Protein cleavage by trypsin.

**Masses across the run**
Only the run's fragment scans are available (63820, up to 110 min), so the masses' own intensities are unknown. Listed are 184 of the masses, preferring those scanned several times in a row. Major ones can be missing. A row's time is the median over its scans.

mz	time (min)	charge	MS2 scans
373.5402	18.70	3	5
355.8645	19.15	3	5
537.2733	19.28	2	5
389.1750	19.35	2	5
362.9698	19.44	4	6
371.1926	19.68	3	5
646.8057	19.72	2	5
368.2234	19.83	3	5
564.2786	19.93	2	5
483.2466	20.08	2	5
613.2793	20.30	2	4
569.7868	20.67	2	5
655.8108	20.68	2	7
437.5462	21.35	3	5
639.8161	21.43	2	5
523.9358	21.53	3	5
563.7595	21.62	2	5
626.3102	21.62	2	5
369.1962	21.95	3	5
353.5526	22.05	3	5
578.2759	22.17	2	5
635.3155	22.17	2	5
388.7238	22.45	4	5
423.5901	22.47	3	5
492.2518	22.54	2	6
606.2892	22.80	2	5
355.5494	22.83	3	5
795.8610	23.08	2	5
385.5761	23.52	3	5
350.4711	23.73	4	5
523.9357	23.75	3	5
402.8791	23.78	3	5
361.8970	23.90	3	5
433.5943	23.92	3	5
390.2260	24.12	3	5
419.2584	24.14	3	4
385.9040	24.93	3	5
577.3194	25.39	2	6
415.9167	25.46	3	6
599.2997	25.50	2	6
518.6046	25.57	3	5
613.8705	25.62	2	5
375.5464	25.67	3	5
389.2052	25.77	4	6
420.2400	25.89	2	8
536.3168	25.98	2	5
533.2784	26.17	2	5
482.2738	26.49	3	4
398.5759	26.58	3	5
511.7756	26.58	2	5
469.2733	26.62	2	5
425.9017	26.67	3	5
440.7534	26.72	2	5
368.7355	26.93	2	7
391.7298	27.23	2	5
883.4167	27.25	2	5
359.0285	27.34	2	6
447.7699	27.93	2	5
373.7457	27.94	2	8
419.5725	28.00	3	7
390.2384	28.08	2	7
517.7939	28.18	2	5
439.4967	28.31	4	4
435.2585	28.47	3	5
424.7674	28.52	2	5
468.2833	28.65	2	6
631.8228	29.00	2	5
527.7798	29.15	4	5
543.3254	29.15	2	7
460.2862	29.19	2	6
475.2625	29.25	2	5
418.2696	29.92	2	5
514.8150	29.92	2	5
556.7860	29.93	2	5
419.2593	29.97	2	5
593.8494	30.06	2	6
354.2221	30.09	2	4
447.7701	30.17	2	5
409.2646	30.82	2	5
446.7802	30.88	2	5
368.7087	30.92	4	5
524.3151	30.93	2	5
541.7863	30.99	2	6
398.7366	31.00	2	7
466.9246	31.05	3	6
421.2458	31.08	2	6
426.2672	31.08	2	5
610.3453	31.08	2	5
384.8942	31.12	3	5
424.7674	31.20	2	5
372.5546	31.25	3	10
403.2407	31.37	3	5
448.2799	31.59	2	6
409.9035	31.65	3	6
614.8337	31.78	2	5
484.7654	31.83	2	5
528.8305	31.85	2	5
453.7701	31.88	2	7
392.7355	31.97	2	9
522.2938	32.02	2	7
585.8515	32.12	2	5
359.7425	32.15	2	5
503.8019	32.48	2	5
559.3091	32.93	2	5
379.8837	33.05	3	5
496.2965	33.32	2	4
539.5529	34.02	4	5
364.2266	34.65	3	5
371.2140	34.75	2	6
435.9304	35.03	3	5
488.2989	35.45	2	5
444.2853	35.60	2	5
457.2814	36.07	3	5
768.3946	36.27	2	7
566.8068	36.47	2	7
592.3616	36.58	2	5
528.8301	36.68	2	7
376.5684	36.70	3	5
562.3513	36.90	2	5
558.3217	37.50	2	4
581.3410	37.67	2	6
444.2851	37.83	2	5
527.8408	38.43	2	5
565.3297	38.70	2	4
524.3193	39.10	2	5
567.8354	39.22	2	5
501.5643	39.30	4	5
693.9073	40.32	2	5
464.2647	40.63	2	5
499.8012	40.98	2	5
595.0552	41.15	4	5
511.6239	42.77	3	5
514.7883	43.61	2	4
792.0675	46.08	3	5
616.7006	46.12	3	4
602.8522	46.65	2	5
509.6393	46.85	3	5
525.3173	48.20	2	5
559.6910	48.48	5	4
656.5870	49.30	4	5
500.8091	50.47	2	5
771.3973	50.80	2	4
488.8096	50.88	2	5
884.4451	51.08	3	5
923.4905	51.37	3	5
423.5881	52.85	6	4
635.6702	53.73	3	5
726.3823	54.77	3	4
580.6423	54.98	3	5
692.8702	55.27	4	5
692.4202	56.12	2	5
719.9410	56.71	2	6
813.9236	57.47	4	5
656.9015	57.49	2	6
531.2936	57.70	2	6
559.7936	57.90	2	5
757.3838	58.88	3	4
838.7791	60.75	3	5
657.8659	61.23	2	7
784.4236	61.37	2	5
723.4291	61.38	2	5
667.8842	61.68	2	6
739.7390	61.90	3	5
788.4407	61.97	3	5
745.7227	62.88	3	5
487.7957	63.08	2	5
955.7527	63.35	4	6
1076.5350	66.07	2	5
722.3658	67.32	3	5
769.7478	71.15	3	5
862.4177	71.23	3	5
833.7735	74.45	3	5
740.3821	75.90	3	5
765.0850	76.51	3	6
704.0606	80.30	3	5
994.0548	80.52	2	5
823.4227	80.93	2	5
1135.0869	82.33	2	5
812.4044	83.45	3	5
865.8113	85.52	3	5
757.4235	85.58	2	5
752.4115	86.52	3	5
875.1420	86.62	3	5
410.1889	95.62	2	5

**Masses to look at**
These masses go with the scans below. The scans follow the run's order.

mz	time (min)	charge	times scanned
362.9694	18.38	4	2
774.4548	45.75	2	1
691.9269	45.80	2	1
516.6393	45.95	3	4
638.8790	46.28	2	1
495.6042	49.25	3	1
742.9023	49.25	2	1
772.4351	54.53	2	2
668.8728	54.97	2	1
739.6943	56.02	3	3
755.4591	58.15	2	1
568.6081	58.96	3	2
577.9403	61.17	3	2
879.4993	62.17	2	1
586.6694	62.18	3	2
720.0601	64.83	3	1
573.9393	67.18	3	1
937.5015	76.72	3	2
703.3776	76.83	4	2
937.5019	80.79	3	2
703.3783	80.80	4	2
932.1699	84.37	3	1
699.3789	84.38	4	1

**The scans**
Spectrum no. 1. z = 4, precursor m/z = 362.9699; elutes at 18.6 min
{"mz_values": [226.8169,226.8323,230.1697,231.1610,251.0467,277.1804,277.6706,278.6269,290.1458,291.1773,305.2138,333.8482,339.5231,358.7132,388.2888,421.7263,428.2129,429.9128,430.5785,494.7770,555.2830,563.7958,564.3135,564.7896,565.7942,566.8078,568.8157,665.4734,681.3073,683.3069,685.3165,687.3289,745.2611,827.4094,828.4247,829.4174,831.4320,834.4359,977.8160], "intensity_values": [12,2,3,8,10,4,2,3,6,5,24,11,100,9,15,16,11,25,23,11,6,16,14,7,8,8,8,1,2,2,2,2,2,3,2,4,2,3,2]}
Marked peaks: -
Candidate: unknown

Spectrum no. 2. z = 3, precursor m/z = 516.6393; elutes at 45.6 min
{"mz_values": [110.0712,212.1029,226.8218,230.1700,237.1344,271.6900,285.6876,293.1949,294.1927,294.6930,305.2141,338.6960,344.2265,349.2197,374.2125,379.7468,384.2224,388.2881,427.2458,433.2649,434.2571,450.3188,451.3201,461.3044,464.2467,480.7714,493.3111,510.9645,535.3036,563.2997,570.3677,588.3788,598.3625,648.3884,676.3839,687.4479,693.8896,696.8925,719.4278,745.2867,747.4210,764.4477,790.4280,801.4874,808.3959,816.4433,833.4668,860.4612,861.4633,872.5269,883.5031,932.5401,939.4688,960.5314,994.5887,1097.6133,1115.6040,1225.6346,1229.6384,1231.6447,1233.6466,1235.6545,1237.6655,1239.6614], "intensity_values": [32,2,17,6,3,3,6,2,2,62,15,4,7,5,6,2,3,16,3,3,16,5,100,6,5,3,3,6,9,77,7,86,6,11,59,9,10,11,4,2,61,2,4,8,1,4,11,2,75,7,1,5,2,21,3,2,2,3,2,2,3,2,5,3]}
Marked peaks:
451.3201	y1 +K[+304.2071]
588.3788	y2 +H
294.6930	y2^2
687.4479	y3 +V
344.2265	y3^2
801.4874	y4 +N
872.5269	y5 +A
493.3111	y6^2 +I
434.2571	b1 +[+304.2071]-E
563.2997	b2 +E
676.3839	b3 +I
747.4210	b4 +A
861.4633	b5 +N
960.5314	b6 +V
570.3677	y2-H2O
535.3036	a2
648.3884	a3
719.4278	a4
833.4668	a5
932.5401	a6
510.9645	parent-NH3^3
237.1344	internal VH
110.0712	H immonium
305.2141	whole tag
Candidate: [+304.2071]-EEIANVHK[+304.2071] [99%]

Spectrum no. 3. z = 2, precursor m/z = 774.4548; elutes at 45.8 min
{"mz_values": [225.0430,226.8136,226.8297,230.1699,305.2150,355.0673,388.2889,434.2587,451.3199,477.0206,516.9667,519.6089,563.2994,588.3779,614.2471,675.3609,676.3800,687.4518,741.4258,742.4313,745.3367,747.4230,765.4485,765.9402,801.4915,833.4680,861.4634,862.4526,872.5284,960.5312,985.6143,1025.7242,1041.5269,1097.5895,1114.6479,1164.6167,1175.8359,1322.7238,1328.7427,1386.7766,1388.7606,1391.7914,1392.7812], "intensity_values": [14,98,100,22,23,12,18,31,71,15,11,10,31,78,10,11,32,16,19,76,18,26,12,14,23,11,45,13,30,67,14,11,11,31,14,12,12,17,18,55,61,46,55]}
The same neutral mass as scan 2, in a different charge state and at about the same time. Shared peaks include that scan's b4, b5, b6, y1, y2, y3, y4 and y5.
Marked peaks:
451.3199	y1 +K[+304.2071]
588.3779	y2 +H
687.4518	y3 +V
801.4915	y4 +N
872.5284	y5 +A
985.6143	y6 +I
1114.6479	y7 +E
434.2587	b1 +[+304.2071]-E
563.2994	b2 +E
676.3800	b3 +I
747.4230	b4 +A
861.4634	b5 +N
960.5312	b6 +V
1097.5895	b7 +H
833.4680	a5
765.4485	parent-H2O^2
765.9402	parent-NH3^2
305.2150	whole tag
Candidate: [+304.2071]-EEIANVHK[+304.2071] [99%]

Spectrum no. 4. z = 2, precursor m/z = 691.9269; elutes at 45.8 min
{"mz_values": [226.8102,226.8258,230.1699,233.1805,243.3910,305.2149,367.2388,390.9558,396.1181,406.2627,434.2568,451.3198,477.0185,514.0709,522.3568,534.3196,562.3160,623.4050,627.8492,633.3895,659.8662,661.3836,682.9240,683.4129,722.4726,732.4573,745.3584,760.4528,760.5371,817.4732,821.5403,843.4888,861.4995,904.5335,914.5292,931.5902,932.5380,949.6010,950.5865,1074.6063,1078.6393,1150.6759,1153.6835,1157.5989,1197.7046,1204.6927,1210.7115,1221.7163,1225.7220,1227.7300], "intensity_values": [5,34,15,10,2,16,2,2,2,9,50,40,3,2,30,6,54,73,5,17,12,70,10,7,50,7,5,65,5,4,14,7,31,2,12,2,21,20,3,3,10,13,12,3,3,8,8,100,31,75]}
Marked peaks:
451.3198	y1 +K[+304.2071]
522.3568	y2 +A
623.4050	y3 +T
722.4726	y4 +V
821.5403	y5 +V
949.6010	y6 +Q
434.2568	b1 +[+304.2071]-E
562.3160	b2 +Q
661.3836	b3 +V
760.4528	b4 +V
861.4995	b5 +T
932.5380	b6 +A
931.5902	y6-H2O
843.4888	b5-H2O
914.5292	b6-H2O
406.2627	a1
534.3196	a2
633.3895	a3
732.4573	a4
682.9240	parent-H2O^2
683.4129	parent-NH3^2
305.2149	whole tag
Candidate: [+304.2071]-EQVVTAK[+304.2071] [95%]

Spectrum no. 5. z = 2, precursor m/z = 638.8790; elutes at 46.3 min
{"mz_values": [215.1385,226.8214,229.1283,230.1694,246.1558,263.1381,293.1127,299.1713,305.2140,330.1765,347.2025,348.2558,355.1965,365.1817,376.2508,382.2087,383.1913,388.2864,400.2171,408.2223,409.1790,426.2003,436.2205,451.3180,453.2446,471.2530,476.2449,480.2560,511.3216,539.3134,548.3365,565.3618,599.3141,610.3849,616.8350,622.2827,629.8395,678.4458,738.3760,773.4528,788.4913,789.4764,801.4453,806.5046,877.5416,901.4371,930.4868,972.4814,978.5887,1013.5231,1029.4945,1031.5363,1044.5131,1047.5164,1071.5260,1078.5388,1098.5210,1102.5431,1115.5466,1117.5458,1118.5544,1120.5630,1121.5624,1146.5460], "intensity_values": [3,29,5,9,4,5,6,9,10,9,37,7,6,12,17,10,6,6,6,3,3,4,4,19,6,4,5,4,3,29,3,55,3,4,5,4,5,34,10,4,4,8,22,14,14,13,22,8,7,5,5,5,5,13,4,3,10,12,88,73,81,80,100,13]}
Marked peaks:
451.3180	y1 +K[+304.2071]
565.3618	y2 +N
678.4458	y3 +I
806.5046	y4 +Q
877.5416	y5 +A
978.5887	y6 +T
299.1713	b3 +ANL
400.2171	b4 +T
471.2530	b5 +A
599.3141	b6 +Q
548.3365	y2-NH3
788.4913	y4-H2O
789.4764	y4-NH3
382.2087	b4-H2O
383.1913	b4-NH3
453.2446	b5-H2O
305.2140	whole tag
Candidate: ANLTAQINK[+304.2071] [99%]

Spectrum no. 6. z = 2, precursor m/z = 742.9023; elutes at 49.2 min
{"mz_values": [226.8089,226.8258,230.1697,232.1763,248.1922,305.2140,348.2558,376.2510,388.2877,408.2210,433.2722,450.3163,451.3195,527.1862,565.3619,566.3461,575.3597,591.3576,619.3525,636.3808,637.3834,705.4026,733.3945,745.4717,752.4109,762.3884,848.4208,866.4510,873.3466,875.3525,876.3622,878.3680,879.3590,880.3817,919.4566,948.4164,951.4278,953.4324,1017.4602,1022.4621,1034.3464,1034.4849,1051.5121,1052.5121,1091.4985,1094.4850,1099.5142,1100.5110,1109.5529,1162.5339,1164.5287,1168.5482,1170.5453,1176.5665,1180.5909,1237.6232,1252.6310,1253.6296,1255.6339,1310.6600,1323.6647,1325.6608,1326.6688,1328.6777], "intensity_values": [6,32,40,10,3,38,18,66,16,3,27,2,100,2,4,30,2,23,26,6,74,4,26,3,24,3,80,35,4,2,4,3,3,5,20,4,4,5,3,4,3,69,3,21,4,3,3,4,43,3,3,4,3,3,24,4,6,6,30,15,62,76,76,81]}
Marked peaks:
451.3195	y1 +K[+304.2071]
566.3461	y2 +D
637.3834	y3 +A
752.4109	y4 +D
866.4510	y5 +N
1109.5529	y7 +GW
376.2510	b1 +[+304.2071]-A
433.2722	b2 +G
619.3525	b3 +W
733.3945	b4 +N
848.4208	b5 +D
919.4566	b6 +A
1034.4849	b7 +D
1017.4602	b7-NH3
348.2558	a1
591.3576	a3
705.4026	a4
305.2140	whole tag
Candidate: [+304.2071]-AGWNDADK[+304.2071] [99%]

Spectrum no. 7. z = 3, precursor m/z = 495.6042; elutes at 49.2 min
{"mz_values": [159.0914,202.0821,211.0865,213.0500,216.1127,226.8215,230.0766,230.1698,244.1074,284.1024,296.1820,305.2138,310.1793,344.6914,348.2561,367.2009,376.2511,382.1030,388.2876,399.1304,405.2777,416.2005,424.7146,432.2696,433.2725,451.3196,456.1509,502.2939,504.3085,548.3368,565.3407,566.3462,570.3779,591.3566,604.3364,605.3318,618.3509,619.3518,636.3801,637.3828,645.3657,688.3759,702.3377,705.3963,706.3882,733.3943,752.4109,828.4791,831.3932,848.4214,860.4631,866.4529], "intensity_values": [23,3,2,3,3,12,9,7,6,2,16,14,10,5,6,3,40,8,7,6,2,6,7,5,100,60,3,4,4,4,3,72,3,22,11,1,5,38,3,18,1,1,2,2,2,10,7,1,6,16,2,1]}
Same neutral mass as scan 6, at another charge and at about the same time. The peaks in common include scan 6's b3, b4, b5, y1, y2, y3, y4 and y5.
Marked peaks:
451.3196	y1 +K[+304.2071]
566.3462	y2 +D
637.3828	y3 +A
752.4109	y4 +D
866.4529	y5 +N
376.2511	b1 +[+304.2071]-A
433.2725	b2 +G
619.3518	b3 +W
733.3943	b4 +N
848.4214	b5 +D
548.3368	y2-H2O
831.3932	b5-NH3
348.2561	a1
405.2777	a2
591.3566	a3
705.3963	a4
202.0821	internal ND-CO
216.1127	internal GW-CO
230.0766	internal ND
244.1074	internal GW
159.0914	W immonium
305.2138	whole tag
Candidate: [+304.2071]-AGWNDADK[+304.2071] [99%]

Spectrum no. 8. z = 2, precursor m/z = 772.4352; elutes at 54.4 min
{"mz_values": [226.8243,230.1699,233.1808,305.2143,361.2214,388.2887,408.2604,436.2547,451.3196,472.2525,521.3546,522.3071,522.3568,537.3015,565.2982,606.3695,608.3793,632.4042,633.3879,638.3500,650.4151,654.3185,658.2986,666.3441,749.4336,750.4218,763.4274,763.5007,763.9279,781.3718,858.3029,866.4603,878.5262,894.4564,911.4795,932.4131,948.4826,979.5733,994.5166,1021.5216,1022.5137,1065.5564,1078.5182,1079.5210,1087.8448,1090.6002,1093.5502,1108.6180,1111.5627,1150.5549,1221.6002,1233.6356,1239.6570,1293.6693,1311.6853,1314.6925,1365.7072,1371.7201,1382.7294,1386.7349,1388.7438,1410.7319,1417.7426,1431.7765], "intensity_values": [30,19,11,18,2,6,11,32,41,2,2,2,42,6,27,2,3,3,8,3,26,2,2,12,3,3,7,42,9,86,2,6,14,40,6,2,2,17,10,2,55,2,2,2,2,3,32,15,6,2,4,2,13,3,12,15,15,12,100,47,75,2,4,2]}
Marked peaks:
451.3196	y1 +K[+304.2071]
522.3568	y2 +A
650.4151	y3 +Q
763.5007	y4 +L
878.5262	y5 +D
979.5733	y6 +T
1108.6180	y7 +E
436.2547	b1 +[+304.2071]-M
565.2982	b2 +E
666.3441	b3 +T
781.3718	b4 +D
894.4564	b5 +L
1022.5137	b6 +Q
1093.5502	b7 +A
632.4042	y3-H2O
633.3879	y3-NH3
1090.6002	y7-H2O
408.2604	a1
537.3015	a2
638.3500	a3
866.4603	a5
994.5166	a6
1065.5564	a7
763.4274	parent-H2O^2
763.9279	parent-NH3^2
305.2143	whole tag
Candidate: [+304.2071]-METDLQAK[+304.2071] [99%]

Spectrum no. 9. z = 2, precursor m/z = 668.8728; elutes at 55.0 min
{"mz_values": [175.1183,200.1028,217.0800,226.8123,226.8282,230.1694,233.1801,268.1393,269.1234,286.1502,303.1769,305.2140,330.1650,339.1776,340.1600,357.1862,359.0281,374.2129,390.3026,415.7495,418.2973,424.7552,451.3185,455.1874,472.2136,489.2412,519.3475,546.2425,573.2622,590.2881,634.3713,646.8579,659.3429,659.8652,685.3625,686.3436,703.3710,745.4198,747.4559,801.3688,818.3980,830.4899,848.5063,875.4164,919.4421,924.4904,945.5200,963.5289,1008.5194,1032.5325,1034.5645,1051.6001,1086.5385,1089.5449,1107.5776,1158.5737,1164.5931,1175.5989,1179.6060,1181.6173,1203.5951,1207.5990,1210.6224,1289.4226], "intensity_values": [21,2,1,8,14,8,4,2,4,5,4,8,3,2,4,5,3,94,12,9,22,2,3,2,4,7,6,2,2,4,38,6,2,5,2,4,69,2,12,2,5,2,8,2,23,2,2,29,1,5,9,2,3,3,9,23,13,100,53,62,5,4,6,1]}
Marked peaks:
175.1183	y1 +R
303.1769	y2 +Q
374.2129	y3 +A
489.2412	y4 +D
590.2881	y5 +T
703.3710	y6 +L
818.3980	y7 +D
919.4421	y8 +T
418.2973	b1 +[+304.2071]-I
519.3475	b2 +T
634.3713	b3 +D
747.4559	b4 +L
848.5063	b5 +T
963.5289	b6 +D
1034.5645	b7 +A
286.1502	y2-NH3
357.1862	y3-NH3
472.2136	y4-NH3
573.2622	y5-NH3
685.3625	y6-H2O
686.3436	y6-NH3
801.3688	y7-NH3
830.4899	b5-H2O
945.5200	b6-H2O
390.3026	a1
659.8652	parent-H2O^2
200.1028	internal AQ
217.0800	internal TD
330.1650	internal TDL
305.2140	whole tag
Candidate: [+304.2071]-ITDLTDAQR [99%]

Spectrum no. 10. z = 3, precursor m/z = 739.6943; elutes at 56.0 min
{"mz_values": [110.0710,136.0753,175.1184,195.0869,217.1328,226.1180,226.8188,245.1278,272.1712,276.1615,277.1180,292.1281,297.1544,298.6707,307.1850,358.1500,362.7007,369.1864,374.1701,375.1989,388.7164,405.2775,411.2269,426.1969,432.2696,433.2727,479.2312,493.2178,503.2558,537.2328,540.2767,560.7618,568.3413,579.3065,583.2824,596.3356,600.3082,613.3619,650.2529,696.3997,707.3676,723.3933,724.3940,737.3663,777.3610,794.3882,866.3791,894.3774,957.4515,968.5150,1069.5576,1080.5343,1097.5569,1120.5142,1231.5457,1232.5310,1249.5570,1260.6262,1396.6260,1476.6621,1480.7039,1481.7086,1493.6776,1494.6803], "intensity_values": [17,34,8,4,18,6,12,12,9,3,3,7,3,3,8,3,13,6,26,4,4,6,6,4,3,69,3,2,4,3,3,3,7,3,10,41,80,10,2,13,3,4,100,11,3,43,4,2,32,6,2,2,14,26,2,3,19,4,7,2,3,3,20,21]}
Marked peaks:
175.1184	y1 +R
375.1989	y3 +AE
503.2558	y4 +Q
600.3082	y5 +P
737.3663	y6 +H
369.1864	y6^2
794.3882	y7 +G
957.4515	y8 +Y
479.2312	y8^2
1120.5142	y9 +Y
560.7618	y9^2
1249.5570	y10 +E
1396.6260	y11 +F
1493.6776	y12 +P
433.2727	b1 +[+304.2071]-Q
596.3356	b2 +Y
724.3940	b3 +Q
968.5150	b5 +PF
1097.5569	b6 +E
1260.6262	b7 +Y
1480.7039	b9 +YG
583.2824	y5-NH3
777.3610	y7-NH3
1231.5457	y10-H2O
1232.5310	y10-NH3
1476.6621	y12-NH3
579.3065	b2-NH3
707.3676	b3-NH3
1080.5343	b6-NH3
405.2775	a1
568.3413	a2
696.3997	a3
1069.5576	a6
195.0869	internal GH
217.1328	internal PF-CO
226.1180	internal QP
245.1278	internal PF
277.1180	internal FE
292.1281	internal YQ
297.1544	internal PQA
358.1500	internal YGH
374.1701	internal PFE
426.1969	internal PQAE
537.2328	internal PFEY
110.0710	H immonium
136.0753	Y immonium
1481.7086	b9 isotope
1494.6803	y12 isotope
Candidate: [+304.2071]-QYQPFEYYGHPQAER [99%]

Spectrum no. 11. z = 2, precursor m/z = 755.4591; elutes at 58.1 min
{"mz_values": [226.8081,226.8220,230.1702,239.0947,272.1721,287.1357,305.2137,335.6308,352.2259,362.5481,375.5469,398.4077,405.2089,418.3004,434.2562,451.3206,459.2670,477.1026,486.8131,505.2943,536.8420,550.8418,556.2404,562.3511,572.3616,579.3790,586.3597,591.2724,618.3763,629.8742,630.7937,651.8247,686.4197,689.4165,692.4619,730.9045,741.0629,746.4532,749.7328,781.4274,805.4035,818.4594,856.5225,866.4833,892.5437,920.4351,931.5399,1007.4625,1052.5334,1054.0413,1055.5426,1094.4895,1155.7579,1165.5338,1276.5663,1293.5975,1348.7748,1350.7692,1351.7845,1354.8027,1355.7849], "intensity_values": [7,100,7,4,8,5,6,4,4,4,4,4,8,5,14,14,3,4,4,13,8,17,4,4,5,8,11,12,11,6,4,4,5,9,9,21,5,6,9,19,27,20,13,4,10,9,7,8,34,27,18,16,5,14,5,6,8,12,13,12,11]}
Marked peaks:
451.3206	y1 +K[+304.2071]
579.3790	y2 +Q
692.4619	y3 +I
892.5437	y5 +AE
434.2562	b1 +[+304.2071]-E
505.2943	b2 +A
618.3763	b3 +I
689.4165	b4 +A
818.4594	b5 +E
931.5399	b6 +I
562.3511	y2-NH3
746.4532	parent-H2O^2
305.2137	whole tag
Candidate: [+304.2071]-EAIAEIQK[+304.2071] [99%]
Probably mixed in: [+304.2071]-LRELGVQASSDTIGETER/3 at m/z 755.74, with y3 405.2089, y5 591.2724, y7 805.4035, y8 920.4351, y9 1007.4625, y10 1094.4895, y11 1165.5338, y12 1293.5975

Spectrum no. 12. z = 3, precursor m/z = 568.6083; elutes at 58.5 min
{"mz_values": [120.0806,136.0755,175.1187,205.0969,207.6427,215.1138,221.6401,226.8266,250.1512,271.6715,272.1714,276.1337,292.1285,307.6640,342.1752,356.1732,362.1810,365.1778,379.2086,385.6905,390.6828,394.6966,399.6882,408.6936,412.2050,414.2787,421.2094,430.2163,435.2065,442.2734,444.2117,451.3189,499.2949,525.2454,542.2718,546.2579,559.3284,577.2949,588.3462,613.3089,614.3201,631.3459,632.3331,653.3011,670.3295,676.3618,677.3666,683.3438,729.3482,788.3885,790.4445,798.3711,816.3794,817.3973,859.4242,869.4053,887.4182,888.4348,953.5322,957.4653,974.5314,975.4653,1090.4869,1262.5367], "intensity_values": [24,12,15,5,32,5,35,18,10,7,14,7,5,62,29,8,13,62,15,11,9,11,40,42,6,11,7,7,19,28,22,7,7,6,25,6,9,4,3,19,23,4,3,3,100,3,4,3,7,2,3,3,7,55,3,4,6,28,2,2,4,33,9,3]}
Marked peaks:
175.1187	y1 +R
379.2086	y3 +FG
542.2718	y4 +Y
613.3089	y5 +A
670.3295	y6 +G
817.3973	y7 +F
888.4348	y8 +A
975.4653	y9 +S
1090.4869	y10 +D
1262.5367	y12 +GD
442.2734	b1 +[+304.2071]-H
221.6401	b1^2
499.2949	b2 +G
250.1512	b2^2
614.3201	b3 +D
307.6640	b3^2
729.3482	b4 +D
365.1778	b4^2
816.3794	b5 +S
408.6936	b5^2
887.4182	b6 +A
444.2117	b6^2
546.2579	b8^2 +FG
215.1138	y2-NH3
362.1810	y3-NH3
525.2454	y4-NH3
653.3011	y6-NH3
957.4653	y9-H2O
356.1732	b4-H2O^2
798.3711	b5-H2O
399.6882	b5-H2O^2
869.4053	b6-H2O
435.2065	b6-H2O^2
414.2787	a1
788.3885	a5
859.4242	a6
205.0969	internal FG
276.1337	internal AFG
292.1285	internal GAY
120.0806	F immonium
136.0755	Y immonium
Candidate: [+304.2071]-HGDDSAFGAYFGR [99%]

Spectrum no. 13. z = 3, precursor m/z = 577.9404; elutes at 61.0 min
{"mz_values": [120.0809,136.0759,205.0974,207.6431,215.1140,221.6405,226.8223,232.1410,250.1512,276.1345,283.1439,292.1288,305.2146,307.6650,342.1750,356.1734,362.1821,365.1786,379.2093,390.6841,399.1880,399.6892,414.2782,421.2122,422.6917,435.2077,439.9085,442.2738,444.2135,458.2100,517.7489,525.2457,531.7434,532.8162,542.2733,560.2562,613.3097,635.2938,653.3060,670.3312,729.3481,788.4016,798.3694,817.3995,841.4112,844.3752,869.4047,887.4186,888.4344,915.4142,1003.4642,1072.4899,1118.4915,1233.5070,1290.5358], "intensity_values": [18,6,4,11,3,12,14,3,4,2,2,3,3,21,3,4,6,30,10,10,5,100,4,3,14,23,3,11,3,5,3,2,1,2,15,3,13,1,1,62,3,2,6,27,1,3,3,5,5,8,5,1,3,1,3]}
Against scan 12, this peptide measures about 28.00 Da heavier. The peaks in common include scan 12's b4, b4^2, y3, y4, y5, y6, y7 and y8. Shifted by that mass, divided by the ion's charge: that scan's b5 to 844.3752, b5^2 to 422.6917, b6 to 915.4142, b6^2 to 458.2100, b8^2 to 560.2562.
Marked peaks:
232.1410	y2 +GR
379.2093	y3 +F
542.2733	y4 +Y
613.3097	y5 +A
670.3312	y6 +G
817.3995	y7 +F
888.4344	y8 +A
1003.4642	y9 +S[+27.9949]
1118.4915	y10 +D
1233.5070	y11 +D
1290.5358	y12 +G
442.2738	b1 +[+304.2071]-H
221.6405	b1^2
250.1512	b2^2 +G
307.6650	b3^2 +D
729.3481	b4 +D
365.1786	b4^2
844.3752	b5 +S[+27.9949]
422.6917	b5^2
915.4142	b6 +A
458.2100	b6^2
531.7434	b7^2 +F
560.2562	b8^2 +G
215.1140	y2-NH3
362.1821	y3-NH3
525.2457	y4-NH3
653.3060	y6-NH3
356.1734	b4-H2O^2
414.2782	a1
887.4186	a6
205.0974	internal FG
276.1345	internal AFG
292.1288	internal GAY
120.0809	F immonium
136.0759	Y immonium
305.2146	whole tag
Candidate: [+304.2071]-HGDDS[+27.9949]AFGAYFGR [90%]

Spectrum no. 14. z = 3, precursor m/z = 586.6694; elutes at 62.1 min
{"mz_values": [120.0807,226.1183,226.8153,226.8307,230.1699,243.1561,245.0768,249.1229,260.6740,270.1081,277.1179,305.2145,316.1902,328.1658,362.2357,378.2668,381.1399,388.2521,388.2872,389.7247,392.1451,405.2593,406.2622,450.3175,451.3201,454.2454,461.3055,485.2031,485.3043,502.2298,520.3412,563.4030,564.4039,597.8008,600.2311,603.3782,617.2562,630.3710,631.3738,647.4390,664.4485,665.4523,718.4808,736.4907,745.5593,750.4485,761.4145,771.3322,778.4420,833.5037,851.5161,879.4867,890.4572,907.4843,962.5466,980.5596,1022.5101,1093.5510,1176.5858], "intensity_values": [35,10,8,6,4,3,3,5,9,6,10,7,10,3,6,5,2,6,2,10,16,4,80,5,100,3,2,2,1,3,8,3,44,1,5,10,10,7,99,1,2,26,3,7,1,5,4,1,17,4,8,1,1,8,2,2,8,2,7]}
Marked peaks:
451.3201	y1 +K[+304.2071]
564.4039	y2 +I
665.4523	y3 +T
736.4907	y4 +A
851.5161	y5 +D
980.5596	y6 +E
406.2622	b1 +[+304.2071]-T
631.3738	b3 +PQ
778.4420	b4 +F
907.4843	b5 +E
1022.5101	b6 +D
1093.5510	b7 +A
647.4390	y3-H2O
718.4808	y4-H2O
833.5037	y5-H2O
962.5466	y6-H2O
485.3043	b2-H2O
761.4145	b4-NH3
890.4572	b5-NH3
1176.5858	b8-H2O
378.2668	a1
603.3782	a3
750.4485	a4
879.4867	a5
226.1183	internal PQ
245.0768	internal ED
249.1229	internal FE-CO
277.1179	internal FE
392.1451	internal FED
502.2298	internal PQFE
617.2562	internal PQFED
120.0807	F immonium
305.2145	whole tag
Candidate: [+304.2071]-TPQFEDATIK[+304.2071] [99%]

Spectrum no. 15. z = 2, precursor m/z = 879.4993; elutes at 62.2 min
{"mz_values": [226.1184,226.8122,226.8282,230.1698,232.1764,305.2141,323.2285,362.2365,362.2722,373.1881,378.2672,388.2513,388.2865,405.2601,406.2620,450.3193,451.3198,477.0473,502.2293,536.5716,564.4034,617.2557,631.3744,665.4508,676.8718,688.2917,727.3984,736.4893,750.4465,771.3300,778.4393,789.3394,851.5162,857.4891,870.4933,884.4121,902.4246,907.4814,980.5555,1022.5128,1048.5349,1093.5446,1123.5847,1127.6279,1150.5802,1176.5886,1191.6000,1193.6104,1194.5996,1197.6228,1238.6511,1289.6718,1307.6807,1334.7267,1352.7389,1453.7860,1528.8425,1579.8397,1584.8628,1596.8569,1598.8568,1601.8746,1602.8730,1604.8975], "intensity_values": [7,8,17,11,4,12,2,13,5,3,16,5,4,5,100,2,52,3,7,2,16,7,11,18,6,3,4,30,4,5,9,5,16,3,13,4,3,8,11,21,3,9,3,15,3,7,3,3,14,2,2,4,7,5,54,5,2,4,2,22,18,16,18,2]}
Same neutral mass as scan 14, in a different charge state and at about the same time. The peaks in common include that scan's b6, b7, y1, y2, y3, y4, y5 and y6.
Marked peaks:
451.3198	y1 +K[+304.2071]
564.4034	y2 +I
665.4508	y3 +T
736.4893	y4 +A
851.5162	y5 +D
980.5555	y6 +E
1127.6279	y7 +F
1352.7389	y9 +PQ
676.8718	y9^2
406.2620	b1 +[+304.2071]-T
631.3744	b3 +PQ
778.4393	b4 +F
907.4814	b5 +E
1022.5128	b6 +D
1093.5446	b7 +A
1194.5996	b8 +T
1307.6807	b9 +I
1238.6511	y8-NH3
1334.7267	y9-H2O
1176.5886	b8-H2O
1289.6718	b9-H2O
378.2672	a1
750.4465	a4
870.4933	parent-H2O^2
226.1184	internal PQ
373.1881	internal PQF
502.2293	internal PQFE
617.2557	internal PQFED
688.2917	internal PQFEDA
305.2141	whole tag
Candidate: [+304.2071]-TPQFEDATIK[+304.2071] [99%]

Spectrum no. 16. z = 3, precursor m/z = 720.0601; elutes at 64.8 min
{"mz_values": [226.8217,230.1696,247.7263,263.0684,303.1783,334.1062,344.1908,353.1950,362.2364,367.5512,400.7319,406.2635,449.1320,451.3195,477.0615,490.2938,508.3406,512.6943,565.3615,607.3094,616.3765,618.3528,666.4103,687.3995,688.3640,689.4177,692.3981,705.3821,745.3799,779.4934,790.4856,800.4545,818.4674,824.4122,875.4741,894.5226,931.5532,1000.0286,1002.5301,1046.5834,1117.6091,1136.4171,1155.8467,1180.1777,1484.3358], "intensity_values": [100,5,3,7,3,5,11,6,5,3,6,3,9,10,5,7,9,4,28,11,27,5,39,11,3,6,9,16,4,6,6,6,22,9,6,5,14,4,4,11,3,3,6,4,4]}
Marked peaks:
451.3195	y1 +K[+304.2071]
508.3406	y2 +G
565.3615	y3 +G
666.4103	y4 +T
779.4934	y5 +I
894.5226	y6 +D
362.2364	b1 +[+304.2071]-G
490.2938	b2 +Q
618.3528	b3 +Q
705.3821	b4 +S
818.4674	b5 +I
931.5532	b6 +I
1046.5834	b7 +D
1117.6091	b8 +A
688.3640	b4-NH3
800.4545	b5-H2O
263.0684	internal M[+15.9949]D
334.1062	internal DAM[+15.9949]
449.1320	internal DAM[+15.9949]D
Candidate: [+304.2071]-GQQSIIDAM[+15.9949]DITGGK[+304.2071] [99%]

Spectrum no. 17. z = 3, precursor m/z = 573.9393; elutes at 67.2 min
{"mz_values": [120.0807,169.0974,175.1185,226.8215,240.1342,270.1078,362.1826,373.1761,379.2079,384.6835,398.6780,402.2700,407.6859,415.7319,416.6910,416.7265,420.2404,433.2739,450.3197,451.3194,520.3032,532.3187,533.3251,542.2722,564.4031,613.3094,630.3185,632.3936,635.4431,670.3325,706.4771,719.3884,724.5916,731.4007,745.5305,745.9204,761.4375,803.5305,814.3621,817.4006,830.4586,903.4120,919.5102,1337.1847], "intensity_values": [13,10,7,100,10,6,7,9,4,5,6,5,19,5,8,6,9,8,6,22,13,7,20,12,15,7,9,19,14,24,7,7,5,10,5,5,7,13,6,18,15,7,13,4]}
Relative to scan 12, the neutral mass is about 15.99 Da heavier. Shared peaks include that scan's y1, y3, y4, y5, y6 and y7. Moved by the same mass, divided by the ion's charge: that scan's b3 to 630.3185, b4^2 to 373.1761, b5^2 to 416.6910, b6 to 903.4120.
Marked peaks:
175.1185	y1 +R
379.2079	y3 +FG
542.2722	y4 +Y
613.3094	y5 +A
670.3325	y6 +G
817.4006	y7 +F
630.3185	b3 +[+304.2071]-H[+15.9949]GD
373.1761	b4^2 +D
416.6910	b5^2 +S
903.4120	b6 +A
362.1826	y3-NH3
814.3621	b5-H2O
407.6859	b5-H2O^2
120.0807	F immonium
Candidate: [+304.2071]-H[+15.9949]GDDSAFGAYFGR [70%]

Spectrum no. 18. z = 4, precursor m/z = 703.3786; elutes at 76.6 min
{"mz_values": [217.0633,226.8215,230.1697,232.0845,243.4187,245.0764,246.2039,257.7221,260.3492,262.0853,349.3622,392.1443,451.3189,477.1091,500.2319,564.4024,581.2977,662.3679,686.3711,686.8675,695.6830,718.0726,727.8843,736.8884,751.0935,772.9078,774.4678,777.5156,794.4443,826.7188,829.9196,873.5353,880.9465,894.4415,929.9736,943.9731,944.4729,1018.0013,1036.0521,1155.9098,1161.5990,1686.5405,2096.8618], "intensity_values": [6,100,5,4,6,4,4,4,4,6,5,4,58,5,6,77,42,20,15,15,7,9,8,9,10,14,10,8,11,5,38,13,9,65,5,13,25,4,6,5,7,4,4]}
Marked peaks:
451.3189	y1 +K[+304.2071]
564.4024	y2 +I
777.5156	y4 +NV
662.3679	b3 +[+304.2071]-EID
581.2977	b7^2
686.3711	b9^2 +PI
736.8884	b10^2 +T
829.9196	b12^2 +AD
894.4415	b13^2 +E
943.9731	b14^2 +V
727.8843	b10-H2O^2
245.0764	internal DE
262.0853	internal M[+15.9949]N
686.8675	b9^2 isotope
944.4729	b14^2 isotope
Candidate: [+304.2071]-EIDMRPDPITADEVM[+15.9949]NVIK[+304.2071] [99%]

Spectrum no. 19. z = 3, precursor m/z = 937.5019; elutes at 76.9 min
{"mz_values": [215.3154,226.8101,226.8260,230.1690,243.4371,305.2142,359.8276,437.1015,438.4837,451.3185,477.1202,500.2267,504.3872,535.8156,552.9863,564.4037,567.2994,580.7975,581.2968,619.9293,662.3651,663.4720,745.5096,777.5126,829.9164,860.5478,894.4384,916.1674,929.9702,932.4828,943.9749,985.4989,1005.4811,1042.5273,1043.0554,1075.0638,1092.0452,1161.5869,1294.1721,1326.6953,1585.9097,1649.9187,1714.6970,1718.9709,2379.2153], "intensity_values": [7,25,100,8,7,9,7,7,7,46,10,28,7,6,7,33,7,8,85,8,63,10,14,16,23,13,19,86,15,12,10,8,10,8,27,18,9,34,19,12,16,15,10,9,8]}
Same neutral mass as scan 18, at another charge and at about the same time. Shared peaks include that scan's b3, b7^2, b12^2, b13^2, b14^2, y1, y2 and y4.
Marked peaks:
451.3185	y1 +K[+304.2071]
564.4037	y2 +I
663.4720	y3 +V
777.5126	y4 +N
1649.9187	y12
1075.0638	y16^2
662.3651	b3 +[+304.2071]-EID
1161.5869	b7
581.2968	b7^2
829.9164	b12^2
894.4384	b13^2 +E
943.9749	b14^2 +V
860.5478	y5-CH4SO
1585.9097	y12-CH4SO
932.4828	b5-NH3
916.1674	parent-CH4SO^3
500.2267	internal DMRP
305.2142	whole tag
Candidate: [+304.2071]-EIDMRPDPITADEVM[+15.9949]NVIK[+304.2071] [99%]

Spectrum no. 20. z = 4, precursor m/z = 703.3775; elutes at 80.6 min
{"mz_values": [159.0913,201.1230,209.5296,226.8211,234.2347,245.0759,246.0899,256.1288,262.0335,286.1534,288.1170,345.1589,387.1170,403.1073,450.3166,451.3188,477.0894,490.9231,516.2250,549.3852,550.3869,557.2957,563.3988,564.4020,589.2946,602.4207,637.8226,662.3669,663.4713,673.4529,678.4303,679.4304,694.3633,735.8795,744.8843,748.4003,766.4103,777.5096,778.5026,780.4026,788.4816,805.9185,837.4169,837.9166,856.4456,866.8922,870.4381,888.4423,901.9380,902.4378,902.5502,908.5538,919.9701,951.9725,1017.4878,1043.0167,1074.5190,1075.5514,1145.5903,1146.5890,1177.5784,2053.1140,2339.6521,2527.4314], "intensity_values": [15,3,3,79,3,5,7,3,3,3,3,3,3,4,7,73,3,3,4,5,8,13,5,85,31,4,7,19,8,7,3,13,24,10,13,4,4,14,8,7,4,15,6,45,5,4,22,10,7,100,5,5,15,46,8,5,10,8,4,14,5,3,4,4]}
Same neutral mass as scan 19, at another charge, but 4 min later. A modification may sit on another residue here, which would move the fragments between the two sites. Recurring here: scan 19's b3, y1, y2, y3 and y4.
Marked peaks:
451.3188	y1 +K[+304.2071]
564.4020	y2 +I
663.4713	y3 +V
777.5096	y4 +N
908.5538	y5 +M
662.3669	b3 +[+304.2071]-EID
1177.5784	b7
589.2946	b7^2
637.8226	b8^2 +P
694.3633	b9^2 +I
744.8843	b10^2 +T
780.4026	b11^2 +A
837.9166	b12^2 +D
902.4378	b13^2 +E
951.9725	b14^2 +V
1017.4878	b15^2 +M
1074.5190	b16^2 +N
735.8795	b10-H2O^2
245.0759	internal DE
246.0899	internal MN
288.1170	internal TAD
345.1589	internal VMN
516.2250	internal DM[+15.9949]RP
Candidate: [+304.2071]-EIDM[+15.9949]RPDPITADEVMNVIK[+304.2071] [99%]

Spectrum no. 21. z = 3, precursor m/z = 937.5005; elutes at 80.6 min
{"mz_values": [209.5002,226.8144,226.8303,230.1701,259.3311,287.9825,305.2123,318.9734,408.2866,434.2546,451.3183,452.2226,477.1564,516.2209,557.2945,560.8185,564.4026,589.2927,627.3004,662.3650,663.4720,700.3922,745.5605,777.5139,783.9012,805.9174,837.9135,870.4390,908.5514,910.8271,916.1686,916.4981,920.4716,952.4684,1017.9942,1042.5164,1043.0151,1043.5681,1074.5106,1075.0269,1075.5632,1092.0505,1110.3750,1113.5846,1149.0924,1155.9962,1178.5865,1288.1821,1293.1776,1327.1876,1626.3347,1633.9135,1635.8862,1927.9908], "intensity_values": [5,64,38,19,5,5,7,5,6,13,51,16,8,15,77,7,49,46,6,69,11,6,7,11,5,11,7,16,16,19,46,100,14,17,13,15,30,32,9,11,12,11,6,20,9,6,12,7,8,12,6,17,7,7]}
The same neutral mass as scan 20, in a different charge state and at about the same time. Recurring here: scan 20's b7^2, b12^2, b16^2, y1, y2, y3, y4 and y5.
Marked peaks:
451.3183	y1 +K[+304.2071]
564.4026	y2 +I
663.4720	y3 +V
777.5139	y4 +N
908.5514	y5 +M
1633.9135	y12
434.2546	b1 +[+304.2071]-E
662.3650	b3 +ID
589.2927	b7^2
837.9135	b12^2
1074.5106	b16^2
1113.5846	b7-CH4SO
916.1686	parent-CH4SO^3
516.2209	internal DM[+15.9949]RP
305.2123	whole tag
916.4981	parent-CH4SO^3 isotope
Candidate: [+304.2071]-EIDM[+15.9949]RPDPITADEVMNVIK[+304.2071] [98%]

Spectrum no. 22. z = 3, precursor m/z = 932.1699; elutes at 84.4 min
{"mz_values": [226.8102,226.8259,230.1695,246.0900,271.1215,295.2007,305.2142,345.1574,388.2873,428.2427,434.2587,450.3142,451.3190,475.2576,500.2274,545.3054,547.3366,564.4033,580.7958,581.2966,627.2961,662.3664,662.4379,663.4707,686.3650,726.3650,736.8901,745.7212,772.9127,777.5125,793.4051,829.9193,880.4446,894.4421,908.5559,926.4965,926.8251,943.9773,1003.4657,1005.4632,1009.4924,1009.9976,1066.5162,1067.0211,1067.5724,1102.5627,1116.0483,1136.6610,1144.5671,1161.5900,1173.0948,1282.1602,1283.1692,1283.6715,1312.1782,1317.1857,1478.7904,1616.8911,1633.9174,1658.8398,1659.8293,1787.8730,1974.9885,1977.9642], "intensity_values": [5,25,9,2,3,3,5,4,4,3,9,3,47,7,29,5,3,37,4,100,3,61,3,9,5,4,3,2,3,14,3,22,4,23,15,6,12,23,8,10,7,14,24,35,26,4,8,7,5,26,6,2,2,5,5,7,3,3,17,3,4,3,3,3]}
Compared with scan 21, this peptide measures about 15.99 Da lighter. The peaks in common include scan 21's b1, b3, y1, y2, y3, y4, y5 and y12. Moved by the same mass, divided by the ion's charge: that scan's b7^2 to 581.2966, b12^2 to 829.9193, b16^2 to 1066.5162.
Marked peaks:
451.3190	y1 +K[+304.2071]
564.4033	y2 +I
663.4707	y3 +V
777.5125	y4 +N
908.5559	y5 +M
1136.6610	y7 +EV
1633.9174	y12
434.2587	b1 +[+304.2071]-E
547.3366	b2 +I
662.3664	b3 +D
793.4051	b4 +M
475.2576	b5^2 +R
1161.5900	b7 +PD
581.2966	b7^2
686.3650	b9^2 +PI
736.8901	b10^2 +T
1658.8398	b12 +AD
829.9193	b12^2
1787.8730	b13 +E
894.4421	b13^2
943.9773	b14^2 +V
1009.4924	b15^2 +M
1066.5162	b16^2 +N
1116.0483	b17^2 +V
1616.8911	y12-NH3
1144.5671	b7-NH3
926.4965	parent-NH3^3
246.0900	internal MN
345.1574	internal VMN
500.2274	internal DMRP
627.2961	internal PITADE
305.2142	whole tag
926.8251	parent-NH3^3 isotope
1009.9976	b15^2 isotope
1067.0211	b16^2 isotope
1659.8293	b12 isotope
Candidate: [+304.2071]-EIDMRPDPITADEVMNVIK[+304.2071] [99%]

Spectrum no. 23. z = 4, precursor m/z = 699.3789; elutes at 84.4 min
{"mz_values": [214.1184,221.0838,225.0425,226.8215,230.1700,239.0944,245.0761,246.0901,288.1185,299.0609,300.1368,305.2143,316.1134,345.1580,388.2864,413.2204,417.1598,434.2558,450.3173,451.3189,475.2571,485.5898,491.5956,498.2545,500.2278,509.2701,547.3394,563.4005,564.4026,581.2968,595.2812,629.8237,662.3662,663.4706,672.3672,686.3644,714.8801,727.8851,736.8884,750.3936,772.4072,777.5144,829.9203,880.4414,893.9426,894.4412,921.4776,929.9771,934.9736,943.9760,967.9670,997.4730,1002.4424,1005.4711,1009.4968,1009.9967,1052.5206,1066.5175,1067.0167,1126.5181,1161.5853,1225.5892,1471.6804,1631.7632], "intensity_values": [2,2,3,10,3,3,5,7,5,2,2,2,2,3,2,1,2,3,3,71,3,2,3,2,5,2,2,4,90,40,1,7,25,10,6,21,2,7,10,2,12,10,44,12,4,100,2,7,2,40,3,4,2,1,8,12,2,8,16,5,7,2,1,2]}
Same neutral mass as scan 22, in a different charge state and at about the same time. Shared peaks include scan 22's b13^2, b14^2, b15^2, b16^2, y1, y2, y3 and y4.
Marked peaks:
451.3189	y1 +K[+304.2071]
564.4026	y2 +I
663.4706	y3 +V
777.5144	y4 +N
434.2558	b1 +[+304.2071]-E
547.3394	b2 +I
662.3662	b3 +D
475.2571	b5^2 +MR
1161.5853	b7 +PD
581.2968	b7^2
629.8237	b8^2 +P
686.3644	b9^2 +I
736.8884	b10^2 +T
772.4072	b11^2 +A
829.9203	b12^2 +D
894.4412	b13^2 +E
943.9760	b14^2 +V
1009.4968	b15^2 +M
1066.5175	b16^2 +N
727.8851	b10-H2O^2
934.9736	b14-H2O^2
214.1184	internal NV
245.0761	internal DE
246.0901	internal MN
288.1185	internal TAD
316.1134	internal ADE
345.1580	internal VMN
417.1598	internal TADE
498.2545	internal PITAD
500.2278	internal DMRP
305.2143	whole tag
1009.9967	b15^2 isotope
1067.0167	b16^2 isotope
Candidate: [+304.2071]-EIDMRPDPITADEVMNVIK[+304.2071] [99%]

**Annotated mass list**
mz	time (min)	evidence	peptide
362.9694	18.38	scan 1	unassigned
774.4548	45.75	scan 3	[+304.2071]-EEIANVHK[+304.2071]
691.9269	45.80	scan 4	[+304.2071]-EQVVTAK[+304.2071]
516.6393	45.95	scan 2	[+304.2071]-EEIANVHK[+304.2071]
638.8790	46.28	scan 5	ANLTAQINK[+304.2071]
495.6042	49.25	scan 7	[+304.2071]-AGWNDADK[+304.2071]
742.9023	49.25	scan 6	[+304.2071]-AGWNDADK[+304.2071]
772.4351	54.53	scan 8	[+304.2071]-METDLQAK[+304.2071]
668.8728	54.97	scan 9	[+304.2071]-ITDLTDAQR
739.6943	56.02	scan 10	[+304.2071]-QYQPFEYYGHPQAER
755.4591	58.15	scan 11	[+304.2071]-EAIAEIQK[+304.2071]
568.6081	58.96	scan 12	[+304.2071]-HGDDSAFGAYFGR
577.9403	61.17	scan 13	[+304.2071]-HGDDS[+27.9949]AFGAYFGR
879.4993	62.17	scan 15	[+304.2071]-TPQFEDATIK[+304.2071]
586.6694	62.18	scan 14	[+304.2071]-TPQFEDATIK[+304.2071]
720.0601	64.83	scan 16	[+304.2071]-GQQSIIDAM[+15.9949]DITGGK[+304.2071]
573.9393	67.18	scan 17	[+304.2071]-H[+15.9949]GDDSAFGAYFGR (uncertain)
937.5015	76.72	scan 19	[+304.2071]-EIDMRPDPITADEVM[+15.9949]NVIK[+304.2071]
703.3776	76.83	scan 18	[+304.2071]-EIDMRPDPITADEVM[+15.9949]NVIK[+304.2071]
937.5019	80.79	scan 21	[+304.2071]-EIDM[+15.9949]RPDPITADEVMNVIK[+304.2071]
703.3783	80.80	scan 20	[+304.2071]-EIDM[+15.9949]RPDPITADEVMNVIK[+304.2071]
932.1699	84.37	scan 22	[+304.2071]-EIDMRPDPITADEVMNVIK[+304.2071]
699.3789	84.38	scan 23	[+304.2071]-EIDMRPDPITADEVMNVIK[+304.2071]